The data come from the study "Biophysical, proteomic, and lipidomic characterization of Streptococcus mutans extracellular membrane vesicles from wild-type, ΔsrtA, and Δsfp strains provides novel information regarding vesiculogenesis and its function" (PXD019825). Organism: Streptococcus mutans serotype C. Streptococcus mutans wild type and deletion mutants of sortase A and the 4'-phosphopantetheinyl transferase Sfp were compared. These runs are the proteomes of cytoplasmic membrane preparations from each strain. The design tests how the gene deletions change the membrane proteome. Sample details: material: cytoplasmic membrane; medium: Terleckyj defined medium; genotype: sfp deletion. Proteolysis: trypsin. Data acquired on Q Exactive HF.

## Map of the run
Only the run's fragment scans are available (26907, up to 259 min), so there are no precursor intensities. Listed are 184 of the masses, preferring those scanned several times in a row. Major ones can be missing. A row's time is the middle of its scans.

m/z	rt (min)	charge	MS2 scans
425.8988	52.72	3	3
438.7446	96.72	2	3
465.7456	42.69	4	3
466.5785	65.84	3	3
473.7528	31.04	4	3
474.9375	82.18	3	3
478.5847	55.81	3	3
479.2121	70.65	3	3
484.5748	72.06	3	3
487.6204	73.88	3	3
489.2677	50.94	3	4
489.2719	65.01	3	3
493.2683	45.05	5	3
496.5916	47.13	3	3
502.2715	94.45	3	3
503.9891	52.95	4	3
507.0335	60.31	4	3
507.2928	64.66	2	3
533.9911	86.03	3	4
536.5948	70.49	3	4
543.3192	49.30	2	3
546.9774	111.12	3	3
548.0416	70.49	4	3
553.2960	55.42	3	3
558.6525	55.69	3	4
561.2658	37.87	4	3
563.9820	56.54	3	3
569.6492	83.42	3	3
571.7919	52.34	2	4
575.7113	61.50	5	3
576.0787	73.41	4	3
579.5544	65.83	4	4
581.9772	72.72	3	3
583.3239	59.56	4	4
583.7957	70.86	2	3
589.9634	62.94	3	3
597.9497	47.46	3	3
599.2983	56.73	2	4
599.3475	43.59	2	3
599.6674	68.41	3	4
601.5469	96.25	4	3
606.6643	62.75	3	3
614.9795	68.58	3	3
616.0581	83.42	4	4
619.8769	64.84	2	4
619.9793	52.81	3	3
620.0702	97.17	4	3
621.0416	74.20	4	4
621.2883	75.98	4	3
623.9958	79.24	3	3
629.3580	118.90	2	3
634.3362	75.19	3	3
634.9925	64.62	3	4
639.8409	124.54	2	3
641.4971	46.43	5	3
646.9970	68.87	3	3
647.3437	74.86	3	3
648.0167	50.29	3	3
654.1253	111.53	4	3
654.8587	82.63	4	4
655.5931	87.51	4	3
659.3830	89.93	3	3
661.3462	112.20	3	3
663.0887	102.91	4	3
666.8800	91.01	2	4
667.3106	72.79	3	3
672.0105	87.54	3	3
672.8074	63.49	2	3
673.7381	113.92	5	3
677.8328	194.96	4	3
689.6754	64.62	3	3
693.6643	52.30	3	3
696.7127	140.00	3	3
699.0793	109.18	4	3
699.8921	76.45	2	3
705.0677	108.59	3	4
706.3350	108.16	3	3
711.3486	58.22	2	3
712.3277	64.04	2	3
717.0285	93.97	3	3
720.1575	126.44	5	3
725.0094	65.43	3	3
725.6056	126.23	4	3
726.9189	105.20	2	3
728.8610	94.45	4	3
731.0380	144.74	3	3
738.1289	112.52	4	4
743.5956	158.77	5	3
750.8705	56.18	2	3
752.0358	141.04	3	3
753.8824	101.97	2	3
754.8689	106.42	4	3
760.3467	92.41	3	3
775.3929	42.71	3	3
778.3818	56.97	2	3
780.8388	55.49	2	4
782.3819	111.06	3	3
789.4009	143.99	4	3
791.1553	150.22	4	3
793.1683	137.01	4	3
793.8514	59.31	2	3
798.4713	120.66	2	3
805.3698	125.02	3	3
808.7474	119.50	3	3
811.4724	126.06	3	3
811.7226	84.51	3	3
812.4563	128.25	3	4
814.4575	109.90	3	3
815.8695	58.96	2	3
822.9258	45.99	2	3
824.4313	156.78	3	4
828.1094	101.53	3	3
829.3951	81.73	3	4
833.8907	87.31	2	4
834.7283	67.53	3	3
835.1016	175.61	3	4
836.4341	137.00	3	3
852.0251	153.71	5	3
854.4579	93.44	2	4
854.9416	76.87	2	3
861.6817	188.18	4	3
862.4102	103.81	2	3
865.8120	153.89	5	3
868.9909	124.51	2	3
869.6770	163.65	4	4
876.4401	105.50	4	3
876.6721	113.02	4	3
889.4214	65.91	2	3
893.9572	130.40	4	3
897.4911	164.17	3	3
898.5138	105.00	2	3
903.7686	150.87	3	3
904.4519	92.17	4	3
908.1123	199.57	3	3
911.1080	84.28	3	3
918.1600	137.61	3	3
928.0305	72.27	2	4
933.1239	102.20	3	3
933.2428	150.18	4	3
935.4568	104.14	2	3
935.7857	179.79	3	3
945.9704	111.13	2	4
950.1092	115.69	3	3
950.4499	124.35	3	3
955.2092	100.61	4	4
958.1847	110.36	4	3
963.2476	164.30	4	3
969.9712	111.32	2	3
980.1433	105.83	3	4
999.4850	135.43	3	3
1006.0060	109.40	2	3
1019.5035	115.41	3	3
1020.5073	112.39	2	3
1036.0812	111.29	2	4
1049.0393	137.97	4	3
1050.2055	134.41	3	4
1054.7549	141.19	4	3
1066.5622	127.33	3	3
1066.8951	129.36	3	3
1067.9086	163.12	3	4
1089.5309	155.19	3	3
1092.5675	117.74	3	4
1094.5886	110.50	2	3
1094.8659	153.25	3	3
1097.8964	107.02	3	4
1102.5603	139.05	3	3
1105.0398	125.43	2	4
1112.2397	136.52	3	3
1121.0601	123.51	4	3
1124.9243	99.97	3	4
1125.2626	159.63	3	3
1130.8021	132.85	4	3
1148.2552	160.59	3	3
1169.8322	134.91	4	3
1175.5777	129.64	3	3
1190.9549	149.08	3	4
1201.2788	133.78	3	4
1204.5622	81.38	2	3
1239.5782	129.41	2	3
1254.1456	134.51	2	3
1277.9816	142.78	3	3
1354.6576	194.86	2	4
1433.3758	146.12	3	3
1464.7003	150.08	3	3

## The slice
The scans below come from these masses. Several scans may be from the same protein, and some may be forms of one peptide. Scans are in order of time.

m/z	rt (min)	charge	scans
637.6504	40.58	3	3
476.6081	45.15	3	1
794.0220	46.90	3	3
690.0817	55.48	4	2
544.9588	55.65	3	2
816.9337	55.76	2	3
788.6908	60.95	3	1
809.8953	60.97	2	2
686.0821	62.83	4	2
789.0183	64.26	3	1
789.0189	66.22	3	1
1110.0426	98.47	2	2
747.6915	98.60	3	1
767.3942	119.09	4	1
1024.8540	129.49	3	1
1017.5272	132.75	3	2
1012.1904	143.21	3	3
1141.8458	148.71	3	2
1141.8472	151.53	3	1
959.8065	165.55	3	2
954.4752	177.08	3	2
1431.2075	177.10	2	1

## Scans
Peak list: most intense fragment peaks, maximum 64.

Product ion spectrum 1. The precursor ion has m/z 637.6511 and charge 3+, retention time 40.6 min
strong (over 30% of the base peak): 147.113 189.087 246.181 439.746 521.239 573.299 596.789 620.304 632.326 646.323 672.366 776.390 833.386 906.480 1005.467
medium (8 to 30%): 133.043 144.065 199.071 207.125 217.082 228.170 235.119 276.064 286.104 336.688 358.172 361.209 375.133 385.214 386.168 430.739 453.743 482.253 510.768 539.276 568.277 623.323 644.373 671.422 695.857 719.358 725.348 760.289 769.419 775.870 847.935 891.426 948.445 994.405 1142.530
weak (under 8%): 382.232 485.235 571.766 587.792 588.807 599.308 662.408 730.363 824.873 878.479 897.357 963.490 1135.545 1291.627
Interpreted peaks: 133.043 = imm C(cam); 147.113 = y1; 189.087 = a2; 199.071 = b2-H2O; 207.125 = int(PH-CO); 217.082 = b2; 228.170 = y2-H2O; 235.119 = int(PH); 246.181 = y2; 276.064 = int(C(+57.02)D); 286.104 = b3-H2O; 336.688 = b6^2; 361.209 = y3; 375.133 = int(VC(+57.02)D); 385.214 = b7^2; 453.743 = b8^2; 482.253 = b9^2; 510.768 = b10^2; 521.239 = y4; 568.277 = b11^2; 571.766 = y11^2; 573.299 = b5; 596.789 = b12^2; 599.308 = y17^3; 620.304 = y5; 644.373 = a6; 646.323 = b13^2; 672.366 = b6; 695.857 = b14^2; 769.419 = b7; 775.870 = b15^2; 776.390 = y7; 824.873 = b16-NH3^2; 833.386 = b16^2; 847.935 = y16^2; 878.479 = a8; 891.426 = y8; 906.480 = b8; 948.445 = y9; 1005.467 = y10; 1135.545 = b11; 1142.530 = y11; 1291.627 = b13
Sequence: DTSLRVPHGGDGVVC(+57.02)DVK
Certainty: 0.99
Other possibilities: n/a
From: DNA-directed RNA polymerase subunit beta (rpoB, Q8DS46)

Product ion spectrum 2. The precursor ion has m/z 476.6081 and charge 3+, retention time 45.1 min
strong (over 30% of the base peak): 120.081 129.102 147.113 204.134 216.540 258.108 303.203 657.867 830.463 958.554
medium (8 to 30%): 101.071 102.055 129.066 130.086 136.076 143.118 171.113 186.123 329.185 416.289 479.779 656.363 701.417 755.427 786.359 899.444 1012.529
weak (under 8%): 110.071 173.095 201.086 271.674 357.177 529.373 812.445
Interpreted peaks: 101.071 = int(GA-CO); 102.055 = imm E; 129.066 = int(GA); 129.102 = y1-H2O; 130.086 = y1-NH3; 143.118 = a2; 147.113 = y1; 171.113 = b2; 186.123 = y2-H2O; 201.086 = int(AE); 204.134 = y2; 258.108 = int(GAE); 303.203 = y3; 357.177 = int(GAEV); 416.289 = y4; 479.779 = y9^2; 529.373 = y5; 657.867 = y13^2; 701.417 = y7; 812.445 = y8-H2O; 830.463 = y8; 899.444 = b9; 958.554 = y9; 1012.529 = b10
Sequence: IGAEVKEGDILVGK
Certainty: 0.99
Other possibilities: n/a
From: DNA-directed RNA polymerase subunit beta (rpoB, Q8DS46)

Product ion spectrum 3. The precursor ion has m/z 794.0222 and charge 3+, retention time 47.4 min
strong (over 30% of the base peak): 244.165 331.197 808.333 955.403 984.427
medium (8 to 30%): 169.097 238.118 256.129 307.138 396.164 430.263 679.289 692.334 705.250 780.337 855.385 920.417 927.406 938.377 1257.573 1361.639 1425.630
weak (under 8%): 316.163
Interpreted peaks: 169.097 = int(PA); 238.118 = int(PAS-H2O); 244.165 = y2; 256.129 = int(PAS); 316.163 = int(FPA); 331.197 = y3; 396.164 = b7-NH3^2; 430.263 = y4; 679.289 = b6; 692.334 = y6; 780.337 = a7; 808.333 = b7; 855.385 = y7; 927.406 = a8; 938.377 = b8-NH3; 955.403 = b8; 984.427 = y8; 1257.573 = y11; 1425.630 = y13
Sequence: HQGNNQEFPASSVEYM(+15.99)DVSPK
Certainty: 0.99
Other possibilities: n/a
From: DNA-directed RNA polymerase subunit beta (rpoB, Q8DS46)

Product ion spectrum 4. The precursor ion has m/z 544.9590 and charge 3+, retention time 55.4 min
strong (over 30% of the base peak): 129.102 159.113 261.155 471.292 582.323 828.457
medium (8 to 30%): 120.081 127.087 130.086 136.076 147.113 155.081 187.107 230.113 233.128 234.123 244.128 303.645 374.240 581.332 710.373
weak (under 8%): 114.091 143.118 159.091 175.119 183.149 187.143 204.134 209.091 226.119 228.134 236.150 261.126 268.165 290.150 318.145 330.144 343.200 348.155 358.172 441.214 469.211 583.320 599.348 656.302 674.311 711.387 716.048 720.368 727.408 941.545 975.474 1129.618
Interpreted peaks: 127.087 = int(GP-CO); 129.102 = y1-H2O; 130.086 = y1-NH3; 136.076 = imm Y; 147.113 = y1; 155.081 = int(GP); 159.113 = a2; 187.107 = b2; 204.134 = y2; 226.119 = b3-H2O; 228.134 = int(LGG); 230.113 = int(TQ); 236.150 = y5^2; 244.128 = b3; 261.155 = y3; 268.165 = int(PLG); 318.145 = int(GPY); 330.144 = int(PYS-H2O); 343.200 = int(ITQ); 348.155 = int(PYS); 358.172 = int(TQQ); 374.240 = y4; 471.292 = y5; 582.323 = y6-NH3; 599.348 = y6; 674.311 = b7-H2O; 727.408 = y7; 828.457 = y8; 941.545 = y9; 1129.618 = y11
Sequence: SVGPYSTITQQPLGGK
Certainty: 0.99
Other possibilities: n/a
From: DNA-directed RNA polymerase subunit beta (rpoB, Q8DS46)

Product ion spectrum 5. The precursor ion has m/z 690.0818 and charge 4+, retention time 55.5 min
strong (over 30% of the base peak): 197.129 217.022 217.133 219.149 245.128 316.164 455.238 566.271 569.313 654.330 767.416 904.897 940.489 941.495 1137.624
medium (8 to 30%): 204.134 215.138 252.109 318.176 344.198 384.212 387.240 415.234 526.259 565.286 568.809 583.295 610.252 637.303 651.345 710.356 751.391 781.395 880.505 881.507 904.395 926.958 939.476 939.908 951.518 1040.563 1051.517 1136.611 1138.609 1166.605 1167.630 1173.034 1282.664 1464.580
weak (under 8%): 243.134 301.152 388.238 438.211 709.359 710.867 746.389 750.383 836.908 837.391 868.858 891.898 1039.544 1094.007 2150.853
Interpreted peaks: 204.134 = y2; 301.152 = y3-NH3; 316.164 = b3; 318.176 = y3; 344.198 = int(PFV); 384.212 = y7^2; 387.240 = a4; 415.234 = b4; 438.211 = y4-NH3; 455.238 = y4; 566.271 = y5-NH3; 583.295 = y5; 637.303 = y6-NH3; 654.330 = y6; 750.383 = y7-NH3; 767.416 = y7; 880.505 = y8; 881.507 = y8 13C; 1166.605 = y12
Sequence: APFVGTGM(+15.99)EYQAAHDSGAAIIAQHNGK
Certainty: 0.90
Other possibilities: n/a
From: DNA-directed RNA polymerase subunit beta (rpoB, Q8DS46)

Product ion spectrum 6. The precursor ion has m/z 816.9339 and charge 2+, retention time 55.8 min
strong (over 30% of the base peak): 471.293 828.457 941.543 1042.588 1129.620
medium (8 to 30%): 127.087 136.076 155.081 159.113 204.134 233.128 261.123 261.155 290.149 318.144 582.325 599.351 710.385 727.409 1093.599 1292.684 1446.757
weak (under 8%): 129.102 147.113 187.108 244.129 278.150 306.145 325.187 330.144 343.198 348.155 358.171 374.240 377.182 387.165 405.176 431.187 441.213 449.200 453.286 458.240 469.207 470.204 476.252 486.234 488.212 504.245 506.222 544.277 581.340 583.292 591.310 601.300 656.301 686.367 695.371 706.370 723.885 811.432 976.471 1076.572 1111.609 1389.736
Same neutral mass as scan 4, in a different charge state and at about the same time. Shared peaks include that scan's y3, y4, y5, y6, y7, y8, y9 and y11.
Interpreted peaks: 127.087 = int(GP-CO); 129.102 = y1-H2O; 136.076 = imm Y; 147.113 = y1; 155.081 = int(GP); 159.113 = a2; 187.108 = b2; 204.134 = y2; 233.128 = int(PY-CO); 244.129 = b3; 261.123 = int(PY); 261.155 = y3; 318.144 = int(GPY); 325.187 = int(PLGG); 330.144 = int(PYS-H2O); 343.198 = int(ITQ); 348.155 = int(PYS); 358.171 = int(TQQ); 374.240 = y4; 405.176 = int(GPYS); 449.200 = int(PYST); 471.293 = y5; 476.252 = a5; 486.234 = b5-H2O; 504.245 = b5; 582.325 = y6-NH3; 599.351 = y6; 686.367 = y13-H2O^2; 695.371 = y13^2; 710.385 = y7-NH3; 723.885 = y14^2; 727.409 = y7; 811.432 = y8-NH3; 828.457 = y8; 941.543 = y9; 1042.588 = y10; 1111.609 = y11-H2O; 1129.620 = y11; 1292.684 = y12; 1389.736 = y13; 1446.757 = y14
Sequence: SVGPYSTITQQPLGGK
Certainty: 0.99
Other possibilities: n/a
From: DNA-directed RNA polymerase subunit beta (rpoB, Q8DS46)

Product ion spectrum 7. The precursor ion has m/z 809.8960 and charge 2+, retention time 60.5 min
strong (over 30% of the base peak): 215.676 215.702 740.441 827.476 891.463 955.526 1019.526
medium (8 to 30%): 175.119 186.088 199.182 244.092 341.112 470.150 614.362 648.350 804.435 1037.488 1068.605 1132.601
Interpreted peaks: 175.119 = y1; 186.088 = b2; 341.112 = b4-NH3; 470.150 = b5-NH3; 648.350 = y5; 740.441 = y7-CH4SO; 804.435 = y7; 827.476 = y8-CH4SO; 891.463 = y8; 955.526 = y9-CH4SO; 1019.526 = y9; 1068.605 = y10-CH4SO; 1132.601 = y10
Sequence: ANGDELQSGVNM(+15.99)LVR
Certainty: 0.99
Other possibilities: n/a
From: DNA-directed RNA polymerase subunit beta (rpoB, Q8DS46)

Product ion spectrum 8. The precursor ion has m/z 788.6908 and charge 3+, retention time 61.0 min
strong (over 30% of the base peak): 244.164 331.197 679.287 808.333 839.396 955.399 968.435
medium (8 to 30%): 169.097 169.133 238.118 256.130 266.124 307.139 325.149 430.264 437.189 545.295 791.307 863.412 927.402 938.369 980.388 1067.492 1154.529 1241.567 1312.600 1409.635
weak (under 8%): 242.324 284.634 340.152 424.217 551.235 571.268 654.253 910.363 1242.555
Against scan 3, the neutral mass is about 15.99 Da lighter. The peaks in common include that scan's b6, b7, b8, y2, y3 and y4. Moved by the same mass: scan 3's y7 to 839.396, y8 to 968.435, y11 to 1241.567, y13 to 1409.635.
Interpreted peaks: 169.097 = int(PA); 238.118 = int(PAS-H2O); 244.164 = y2; 256.130 = int(PAS); 266.124 = b2; 331.197 = y3; 340.152 = b6^2; 430.264 = y4; 437.189 = b4; 545.295 = y5; 551.235 = b5; 571.268 = int(PASSVE); 679.287 = b6; 791.307 = b7-NH3; 808.333 = b7; 839.396 = y7; 927.402 = a8; 938.369 = b8-NH3; 955.399 = b8; 968.435 = y8; 1067.492 = y9; 1154.529 = y10; 1241.567 = y11; 1312.600 = y12; 1409.635 = y13
Sequence: HQGNNQEFPASSVEYMDVSPK
Certainty: 0.99
Other possibilities: n/a
From: DNA-directed RNA polymerase subunit beta (rpoB, Q8DS46)

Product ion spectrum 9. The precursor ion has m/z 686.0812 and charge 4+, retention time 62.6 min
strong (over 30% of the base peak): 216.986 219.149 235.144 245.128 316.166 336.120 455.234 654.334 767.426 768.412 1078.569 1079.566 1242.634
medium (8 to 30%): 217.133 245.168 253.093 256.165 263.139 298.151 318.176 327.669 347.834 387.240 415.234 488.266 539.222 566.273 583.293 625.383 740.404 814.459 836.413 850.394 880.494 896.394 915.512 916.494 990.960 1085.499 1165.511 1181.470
Relative to scan 5, the neutral mass is about 16.00 Da lighter. The peaks in common include that scan's b3, b4, y3, y4, y5, y6, y7 and y8.
Interpreted peaks: 256.165 = int(AAI); 298.151 = b3-H2O; 316.166 = b3; 318.176 = y3; 327.669 = y6^2; 387.240 = a4; 415.234 = b4; 455.234 = y4; 566.273 = y5-NH3; 583.293 = y5; 654.334 = y6; 767.426 = y7; 836.413 = y17-NH3^2; 880.494 = y8; 990.960 = y19^2
Sequence: APFVGTGMEYQAAHDSGAAIIAQHNGK
Certainty: 0.90
Other possibilities: n/a
From: DNA-directed RNA polymerase subunit beta (rpoB, Q8DS46)

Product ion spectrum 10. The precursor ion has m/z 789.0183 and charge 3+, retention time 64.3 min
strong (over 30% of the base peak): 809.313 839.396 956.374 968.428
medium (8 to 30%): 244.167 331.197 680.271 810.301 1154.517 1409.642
Interpreted peaks: 244.167 = y2; 331.197 = y3; 680.271 = b6; 809.313 = b7; 839.396 = y7; 956.374 = b8; 968.428 = y8; 1154.517 = y10; 1409.642 = y13
Sequence: HQGNN(+0.98)QEFPASSVEYMDVSPK
Certainty: 0.30
Other possibilities: HQGN(+0.98)NQEFPASSVEYMDVSPK [0.25]; HQ(+0.98)GNNQEFPASSVEYMDVSPK [0.15]; HQGNNQ(+0.98)EFPASSVEYMDVSPK [0.15]
Too few site-determining ions to place the modification firmly.
From: DNA-directed RNA polymerase subunit beta (rpoB, Q8DS46)

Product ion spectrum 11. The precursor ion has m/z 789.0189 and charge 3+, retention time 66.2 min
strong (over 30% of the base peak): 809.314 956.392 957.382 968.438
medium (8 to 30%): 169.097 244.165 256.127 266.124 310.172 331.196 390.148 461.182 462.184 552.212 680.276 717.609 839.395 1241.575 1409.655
Against scan 8, this peptide measures about 0.98 Da heavier. The peaks in common include scan 8's b2, y2, y3, y7, y8, y11 and y13. Moved by the same mass: that scan's b5 to 552.212, b6 to 680.276, b7 to 809.314, b8 to 956.392.
Interpreted peaks: 169.097 = int(PA); 244.165 = y2; 256.127 = int(PAS); 266.124 = b2; 331.196 = y3; 552.212 = b5; 680.276 = b6; 809.314 = b7; 839.395 = y7; 956.392 = b8; 968.438 = y8; 1241.575 = y11; 1409.655 = y13
Sequence: HQGNN(+0.98)QEFPASSVEYMDVSPK
Certainty: 0.55
Other possibilities: HQGN(+0.98)NQEFPASSVEYMDVSPK [0.40]
Too few site-determining ions to place the modification firmly.
From: DNA-directed RNA polymerase subunit beta (rpoB, Q8DS46)

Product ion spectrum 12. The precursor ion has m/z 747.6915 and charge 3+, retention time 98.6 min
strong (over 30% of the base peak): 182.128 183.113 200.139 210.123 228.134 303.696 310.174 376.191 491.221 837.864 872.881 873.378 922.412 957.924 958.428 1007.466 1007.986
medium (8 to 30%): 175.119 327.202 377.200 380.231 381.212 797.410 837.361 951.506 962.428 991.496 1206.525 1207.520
Interpreted peaks: -
Sequence: no confident match

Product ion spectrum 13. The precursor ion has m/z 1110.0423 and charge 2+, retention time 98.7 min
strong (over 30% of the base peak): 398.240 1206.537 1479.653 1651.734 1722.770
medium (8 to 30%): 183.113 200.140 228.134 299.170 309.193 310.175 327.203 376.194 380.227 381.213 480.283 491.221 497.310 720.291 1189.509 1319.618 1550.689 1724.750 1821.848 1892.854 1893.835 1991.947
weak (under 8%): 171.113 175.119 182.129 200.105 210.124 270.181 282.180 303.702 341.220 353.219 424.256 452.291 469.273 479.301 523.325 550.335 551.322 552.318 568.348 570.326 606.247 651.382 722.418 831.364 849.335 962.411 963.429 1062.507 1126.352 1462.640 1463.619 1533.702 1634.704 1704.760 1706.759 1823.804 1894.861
Interpreted peaks: 171.113 = int(VA); 175.119 = y1; 200.140 = a2; 210.124 = b2-H2O; 228.134 = b2; 270.181 = int(VVA); 309.193 = b3-H2O; 310.175 = b3-NH3; 327.203 = b3; 341.220 = int(VAVA); 376.194 = y3; 380.227 = b4-H2O; 381.213 = b4-NH3; 398.240 = b4; 479.301 = b5-H2O; 480.283 = b5-NH3; 491.221 = y4; 497.310 = b5; 550.335 = b6-H2O; 551.322 = b6-NH3; 568.348 = b6; 606.247 = y5; 651.382 = b7-H2O; 720.291 = y6; 722.418 = b8-H2O; 849.335 = y7; 962.411 = y8; 1189.509 = y10-NH3; 1206.537 = y10; 1319.618 = y11; 1479.653 = y12; 1550.689 = y13; 1634.704 = y14-NH3; 1651.734 = y14; 1704.760 = y15-H2O; 1722.770 = y15; 1821.848 = y16; 1991.947 = y18
Sequence: QVVAVATAC(+57.02)IPFLENDDSNR
Certainty: 0.99
Other possibilities: n/a
From: DNA-directed RNA polymerase subunit beta (rpoB, Q8DS46)

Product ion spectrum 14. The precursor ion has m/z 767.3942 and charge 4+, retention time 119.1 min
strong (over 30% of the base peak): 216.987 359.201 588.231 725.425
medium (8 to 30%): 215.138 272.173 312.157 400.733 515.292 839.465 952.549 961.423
Interpreted peaks: 359.201 = y3; 515.292 = y5; 588.231 = int(PVEDM(+15.99)); 725.425 = y7; 839.465 = y8; 952.549 = y9
Sequence: IVPVEDM(+15.99)PYLPDGTPVDIM(+15.99)LNPLGVPSR
Certainty: 0.60
Other possibilities: none of these [0.40]
From: DNA-directed RNA polymerase subunit beta (rpoB, Q8DS46), if the peptide is right

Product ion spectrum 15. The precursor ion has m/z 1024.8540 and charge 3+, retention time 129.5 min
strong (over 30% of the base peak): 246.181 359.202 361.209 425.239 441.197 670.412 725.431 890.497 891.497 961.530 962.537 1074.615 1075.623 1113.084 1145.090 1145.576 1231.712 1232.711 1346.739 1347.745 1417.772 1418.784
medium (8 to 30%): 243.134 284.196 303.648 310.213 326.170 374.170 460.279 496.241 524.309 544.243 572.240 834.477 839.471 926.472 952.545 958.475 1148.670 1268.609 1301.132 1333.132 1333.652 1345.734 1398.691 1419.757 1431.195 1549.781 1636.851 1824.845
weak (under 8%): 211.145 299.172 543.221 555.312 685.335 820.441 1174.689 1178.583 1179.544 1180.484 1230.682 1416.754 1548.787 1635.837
Interpreted peaks: 310.213 = b3; 359.202 = y3; 725.431 = y7; 839.471 = y8; 952.545 = y9; 958.475 = y18^2; 1113.084 = y21-CH4SO^2; 1145.090 = y21^2; 1148.670 = y11-CH4SO
Sequence: IVPVEDMPYLPDGTPVDIM(+15.99)LNPLGVPSR + a sodium ion in place of a proton (+21.982 Da) (site open)
Certainty: 0.40
Other possibilities: none of these [0.60]
From: DNA-directed RNA polymerase subunit beta (rpoB, Q8DS46), if the peptide is right

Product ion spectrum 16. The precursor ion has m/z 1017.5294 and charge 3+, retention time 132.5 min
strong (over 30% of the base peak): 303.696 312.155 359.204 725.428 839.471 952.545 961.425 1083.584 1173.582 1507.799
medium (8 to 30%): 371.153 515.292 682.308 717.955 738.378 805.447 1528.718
Interpreted peaks: 312.155 = int(PVD); 359.204 = y3; 371.153 = int(PDGT); 515.292 = y5; 725.428 = y7; 839.471 = y8; 1083.584 = y10; 1173.582 = b10
Sequence: IVPVEDM(+15.99)PYLPDGTPVDIMLNPLGVPSR
Certainty: 0.90
Other possibilities: n/a
From: DNA-directed RNA polymerase subunit beta (rpoB, Q8DS46)

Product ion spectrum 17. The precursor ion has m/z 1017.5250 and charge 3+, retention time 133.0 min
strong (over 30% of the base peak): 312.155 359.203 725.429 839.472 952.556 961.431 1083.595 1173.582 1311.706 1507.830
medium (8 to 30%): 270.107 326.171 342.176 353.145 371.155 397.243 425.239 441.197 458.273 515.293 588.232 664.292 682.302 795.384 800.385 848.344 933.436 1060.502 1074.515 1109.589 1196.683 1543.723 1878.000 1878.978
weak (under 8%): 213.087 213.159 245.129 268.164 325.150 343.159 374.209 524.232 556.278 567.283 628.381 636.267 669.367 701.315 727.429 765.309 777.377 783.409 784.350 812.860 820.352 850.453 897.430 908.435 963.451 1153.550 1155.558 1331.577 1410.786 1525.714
The same precursor as scan 16. Shared peaks include scan 16's b10, y3, y5, y7, y8 and y10.
Interpreted peaks: 213.087 = int(PD); 213.159 = b2; 245.129 = int(IM); 268.164 = int(PLG); 270.107 = int(PDG); 312.155 = int(PVD); 326.171 = int(PVE); 342.176 = y3-NH3; 359.203 = y3; 371.155 = int(PDGT); 374.209 = int(PYL); 425.239 = int(VPVE); 441.197 = int(PVED); 458.273 = y4; 515.293 = y5; 556.278 = int(PVDIM); 588.232 = int(PVEDM(+15.99)); 628.381 = y6; 669.367 = int(PVDIML); 725.429 = y7; 800.385 = b7; 839.472 = y8; 897.430 = b8; 952.556 = y9; 1060.502 = b9; 1083.595 = y10; 1109.589 = b10-CH4SO; 1173.582 = b10; 1196.683 = y11; 1311.706 = y12; 1410.786 = y13; 1507.830 = y14; 1525.714 = b14-H2O; 1543.723 = b14
Sequence: IVPVEDM(+15.99)PYLPDGTPVDIMLNPLGVPSR
Certainty: 0.99
Other possibilities: n/a
From: DNA-directed RNA polymerase subunit beta (rpoB, Q8DS46)

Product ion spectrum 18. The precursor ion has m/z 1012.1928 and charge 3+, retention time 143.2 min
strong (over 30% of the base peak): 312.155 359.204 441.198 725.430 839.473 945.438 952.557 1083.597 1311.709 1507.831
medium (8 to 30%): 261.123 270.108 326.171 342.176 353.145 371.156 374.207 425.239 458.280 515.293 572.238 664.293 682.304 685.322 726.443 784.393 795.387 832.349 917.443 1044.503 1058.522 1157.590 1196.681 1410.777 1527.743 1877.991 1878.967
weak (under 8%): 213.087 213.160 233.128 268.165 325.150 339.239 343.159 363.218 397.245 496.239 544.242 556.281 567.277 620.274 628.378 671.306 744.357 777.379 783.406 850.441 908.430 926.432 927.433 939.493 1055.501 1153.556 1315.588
Compared with scan 17, the neutral mass is about 16.00 Da lighter. The peaks in common include scan 17's y7, y8, y9, y10, y11, y12, y13 and y14. Moved by the same mass: scan 17's b7 to 784.393, b9 to 1044.503, b10 to 1157.590, b14 to 1527.743.
Interpreted peaks: 213.087 = int(PD); 213.160 = b2; 233.128 = int(PY-CO); 261.123 = int(PY); 268.165 = int(PLG); 270.108 = int(PDG); 312.155 = int(PVD); 326.171 = int(PVE); 342.176 = y3-NH3; 359.204 = y3; 363.218 = y7^2; 371.156 = int(PDGT); 374.207 = int(PYL); 425.239 = int(VPVE); 441.198 = int(PVED); 515.293 = y5; 556.281 = int(PVDIM); 567.277 = int(PDGTPV); 572.238 = int(PVEDM); 628.378 = y6; 725.430 = y7; 784.393 = b7; 839.473 = y8; 939.493 = y18^2; 952.557 = y9; 1044.503 = b9; 1083.597 = y10; 1157.590 = b10; 1196.681 = y11; 1311.709 = y12; 1410.777 = y13; 1507.831 = y14; 1527.743 = b14; 1877.991 = y18
Sequence: IVPVEDMPYLPDGTPVDIMLNPLGVPSR
Certainty: 0.99
Other possibilities: n/a
From: DNA-directed RNA polymerase subunit beta (rpoB, Q8DS46)

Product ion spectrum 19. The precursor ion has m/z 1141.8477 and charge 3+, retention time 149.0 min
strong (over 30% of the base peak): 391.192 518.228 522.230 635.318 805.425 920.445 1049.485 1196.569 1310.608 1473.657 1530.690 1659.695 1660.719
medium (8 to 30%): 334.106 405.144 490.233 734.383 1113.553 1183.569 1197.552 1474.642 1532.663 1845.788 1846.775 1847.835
Interpreted peaks: 334.106 = b3; 391.192 = y3; 405.144 = b4; 490.233 = a5; 518.228 = b5; 522.230 = y4; 635.318 = y5; 734.383 = y6; 805.425 = y7; 920.445 = y8; 1049.485 = y9; 1183.569 = b12; 1196.569 = y10; 1310.608 = y11; 1473.657 = y12; 1530.690 = y13; 1845.788 = y15
Sequence: GEM(+15.99)ALGQNPVVAYMTWEGYNFEDAVIMSER
Certainty: 0.99
Other possibilities: n/a
From: DNA-directed RNA polymerase subunit beta (rpoB, Q8DS46)

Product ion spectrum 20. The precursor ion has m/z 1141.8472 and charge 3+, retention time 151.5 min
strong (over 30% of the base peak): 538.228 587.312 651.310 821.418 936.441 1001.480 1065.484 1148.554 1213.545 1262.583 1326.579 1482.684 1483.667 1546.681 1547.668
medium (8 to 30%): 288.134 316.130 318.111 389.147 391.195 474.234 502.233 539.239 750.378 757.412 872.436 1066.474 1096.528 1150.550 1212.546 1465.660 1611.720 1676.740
Interpreted peaks: 288.134 = int(TW); 316.130 = int(WE); 318.111 = b3; 389.147 = b4; 391.195 = y3; 474.234 = a5; 502.233 = b5; 538.228 = y4; 587.312 = y5-CH4SO; 651.310 = y5; 750.378 = y6; 757.412 = y7-CH4SO; 821.418 = y7; 936.441 = y8; 1001.480 = y9-CH4SO; 1065.484 = y9; 1096.528 = b11; 1148.554 = y10-CH4SO; 1150.550 = b12-NH3; 1212.546 = y10; 1326.579 = y11; 1482.684 = y13-CH4SO; 1546.681 = y13; 1611.720 = y14-CH4SO
Sequence: GEMALGQNPVVAYMTWEGYNFEDAVIM(+15.99)SER
Certainty: 0.90
Other possibilities: n/a
From: DNA-directed RNA polymerase subunit beta (rpoB, Q8DS46)

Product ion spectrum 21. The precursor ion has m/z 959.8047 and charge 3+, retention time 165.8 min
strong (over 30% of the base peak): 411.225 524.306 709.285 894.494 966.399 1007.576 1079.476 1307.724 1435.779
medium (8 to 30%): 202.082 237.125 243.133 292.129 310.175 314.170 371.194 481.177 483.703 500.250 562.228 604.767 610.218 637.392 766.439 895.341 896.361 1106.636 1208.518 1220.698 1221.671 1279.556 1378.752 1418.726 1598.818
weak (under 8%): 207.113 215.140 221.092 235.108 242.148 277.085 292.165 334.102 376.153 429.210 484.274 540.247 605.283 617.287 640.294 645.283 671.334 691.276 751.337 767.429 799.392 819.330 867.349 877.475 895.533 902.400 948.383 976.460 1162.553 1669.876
Interpreted peaks: 202.082 = int(SN); 207.113 = int(AY-CO); 215.140 = int(LT); 221.092 = int(YG); 235.108 = int(AY); 242.148 = int(LQ); 243.133 = int(LE); 277.085 = int(EM(+15.99)); 292.129 = int(AYG); 292.165 = y2-H2O; 310.175 = y2; 314.170 = int(ALE); 371.194 = int(LQE); 376.153 = int(M(+15.99)EV); 411.225 = y3; 481.177 = b4; 484.274 = int(LQEI); 500.250 = int(WALE); 524.306 = y4; 562.228 = int(M(+15.99)EVW); 610.218 = b5; 637.392 = y5; 645.283 = b6-CH4SO; 691.276 = b6-H2O; 709.285 = b6; 766.439 = y6; 877.475 = y7-NH3; 894.494 = y7; 902.400 = b8-CH4SO; 948.383 = b8-H2O; 966.399 = b8; 1007.576 = y8; 1079.476 = b9; 1106.636 = y9; 1208.518 = b10; 1220.698 = y10; 1279.556 = b11; 1307.724 = y11; 1378.752 = y12; 1418.726 = y13-NH3; 1435.779 = y13; 1598.818 = y14; 1669.876 = y15
Sequence: FGEM(+15.99)EVWALEAYGASNVLQEILTYK
Certainty: 0.99
Other possibilities: n/a
From: DNA-directed RNA polymerase subunit beta (rpoB, Q8DS46)

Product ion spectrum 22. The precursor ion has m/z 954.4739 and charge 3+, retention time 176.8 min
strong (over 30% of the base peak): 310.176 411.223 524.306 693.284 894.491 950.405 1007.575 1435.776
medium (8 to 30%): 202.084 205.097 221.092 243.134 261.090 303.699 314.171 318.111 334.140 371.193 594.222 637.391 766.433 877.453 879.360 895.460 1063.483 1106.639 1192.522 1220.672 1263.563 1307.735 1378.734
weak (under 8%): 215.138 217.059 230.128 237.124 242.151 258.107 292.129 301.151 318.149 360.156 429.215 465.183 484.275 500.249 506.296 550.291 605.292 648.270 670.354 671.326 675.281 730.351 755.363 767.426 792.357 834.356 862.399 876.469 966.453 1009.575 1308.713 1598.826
Relative to scan 21, the neutral mass is about 15.99 Da lighter. The peaks in common include that scan's y7, y8, y9, y10, y11, y12, y13 and y14. Shifted by that mass: that scan's b4 to 465.183, b5 to 594.222, b6 to 693.284, b8 to 950.405, b9 to 1063.483.
Interpreted peaks: 202.084 = int(SN); 205.097 = b2; 215.138 = int(LT); 221.092 = int(YG); 242.151 = int(LQ); 243.134 = int(LE); 258.107 = int(QE); 261.090 = int(EM); 292.129 = int(AYG); 301.151 = int(SNV); 310.176 = y2; 314.171 = int(ALE); 318.111 = int(GEM); 334.140 = b3; 360.156 = int(MEV); 371.193 = int(LQE); 411.223 = y3; 465.183 = b4; 484.275 = int(LQEI); 500.249 = int(WALE); 506.296 = y4-H2O; 524.306 = y4; 594.222 = b5; 637.391 = y5; 675.281 = b6-H2O; 693.284 = b6; 766.433 = y6; 876.469 = y7-H2O; 877.453 = y7-NH3; 879.360 = b7; 894.491 = y7; 950.405 = b8; 1007.575 = y8; 1063.483 = b9; 1106.639 = y9; 1192.522 = b10; 1220.672 = y10; 1263.563 = b11; 1307.735 = y11; 1378.734 = y12; 1435.776 = y13; 1598.826 = y14
Sequence: FGEMEVWALEAYGASNVLQEILTYK
Certainty: 0.99
Other possibilities: n/a
From: DNA-directed RNA polymerase subunit beta (rpoB, Q8DS46)

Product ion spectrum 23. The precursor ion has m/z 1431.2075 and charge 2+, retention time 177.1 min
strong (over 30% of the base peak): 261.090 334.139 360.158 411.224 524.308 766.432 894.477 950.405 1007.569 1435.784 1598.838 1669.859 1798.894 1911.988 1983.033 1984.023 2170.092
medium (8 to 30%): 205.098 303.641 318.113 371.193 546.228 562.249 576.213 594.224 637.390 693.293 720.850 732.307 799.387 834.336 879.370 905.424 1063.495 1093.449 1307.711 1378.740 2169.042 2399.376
Same neutral mass as scan 22, in a different charge state and at about the same time. Shared peaks include that scan's y5, y6, y7, y8, y11, y12, y13 and y14.
Interpreted peaks: 205.098 = b2; 261.090 = int(EM); 318.113 = int(GEM); 334.139 = b3; 360.158 = int(MEV); 371.193 = int(LQE); 411.224 = y3; 524.308 = y4; 576.213 = b5-H2O; 594.224 = b5; 637.390 = y5; 693.293 = b6; 766.432 = y6; 879.370 = b7; 894.477 = y7; 950.405 = b8; 1007.569 = y8; 1063.495 = b9; 1307.711 = y11; 1378.740 = y12; 1435.784 = y13; 1598.838 = y14; 1669.859 = y15; 1798.894 = y16; 1911.988 = y17; 1983.033 = y18; 1984.023 = y18 13C
Sequence: FGEMEVWALEAYGASNVLQEILTYK
Certainty: 0.99
Other possibilities: n/a
From: DNA-directed RNA polymerase subunit beta (rpoB, Q8DS46)

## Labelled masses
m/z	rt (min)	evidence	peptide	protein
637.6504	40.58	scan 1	DTSLRVPHGGDGVVC(+57.02)DVK	rpoB
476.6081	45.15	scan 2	IGAEVKEGDILVGK	rpoB
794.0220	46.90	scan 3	HQGNNQEFPASSVEYM(+15.99)DVSPK	rpoB
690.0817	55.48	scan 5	APFVGTGM(+15.99)EYQAAHDSGAAIIAQHNGK	rpoB
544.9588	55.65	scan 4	SVGPYSTITQQPLGGK	rpoB
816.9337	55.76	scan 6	SVGPYSTITQQPLGGK	rpoB
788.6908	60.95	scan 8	HQGNNQEFPASSVEYMDVSPK	rpoB
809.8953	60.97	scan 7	ANGDELQSGVNM(+15.99)LVR	rpoB
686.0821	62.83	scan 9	APFVGTGMEYQAAHDSGAAIIAQHNGK	rpoB
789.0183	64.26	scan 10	HQGNN(+0.98)QEFPASSVEYMDVSPK (site uncertain)	rpoB
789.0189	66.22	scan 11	HQGNN(+0.98)QEFPASSVEYMDVSPK (site uncertain)	rpoB
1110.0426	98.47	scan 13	QVVAVATAC(+57.02)IPFLENDDSNR	rpoB
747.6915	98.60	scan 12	unassigned	-
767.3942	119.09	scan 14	IVPVEDM(+15.99)PYLPDGTPVDIM(+15.99)LNPLGVPSR (uncertain)	rpoB, if the peptide is right
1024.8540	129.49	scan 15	IVPVEDMPYLPDGTPVDIM(+15.99)LNPLGVPSR and a sodium ion in place of a proton (+21.982 Da), position not fixed by the fragments (only a guess)	rpoB, if the peptide is right
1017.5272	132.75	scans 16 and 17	IVPVEDM(+15.99)PYLPDGTPVDIMLNPLGVPSR	rpoB
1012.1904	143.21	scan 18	IVPVEDMPYLPDGTPVDIMLNPLGVPSR	rpoB
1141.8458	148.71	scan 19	GEM(+15.99)ALGQNPVVAYMTWEGYNFEDAVIMSER	rpoB
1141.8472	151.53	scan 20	GEMALGQNPVVAYMTWEGYNFEDAVIM(+15.99)SER	rpoB
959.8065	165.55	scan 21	FGEM(+15.99)EVWALEAYGASNVLQEILTYK	rpoB
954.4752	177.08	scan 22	FGEMEVWALEAYGASNVLQEILTYK	rpoB
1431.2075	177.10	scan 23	FGEMEVWALEAYGASNVLQEILTYK	rpoB

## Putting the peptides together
- Scans 1, 2, 3, 4, 5, 6, 7, 8, 9, 10, 11, 13, 16, 17, 18, 19, 20, 21, 22 and 23: 10 peptides of DNA-directed RNA polymerase subunit beta (rpoB, Q8DS46). These scans cover residues 600-640, 659-685, 747-776, 828-841, 870-887, 892-906, 934-961, 1048-1063 and 1071-1095 of its 1187 residues. Scans 14 and 15 may belong here too.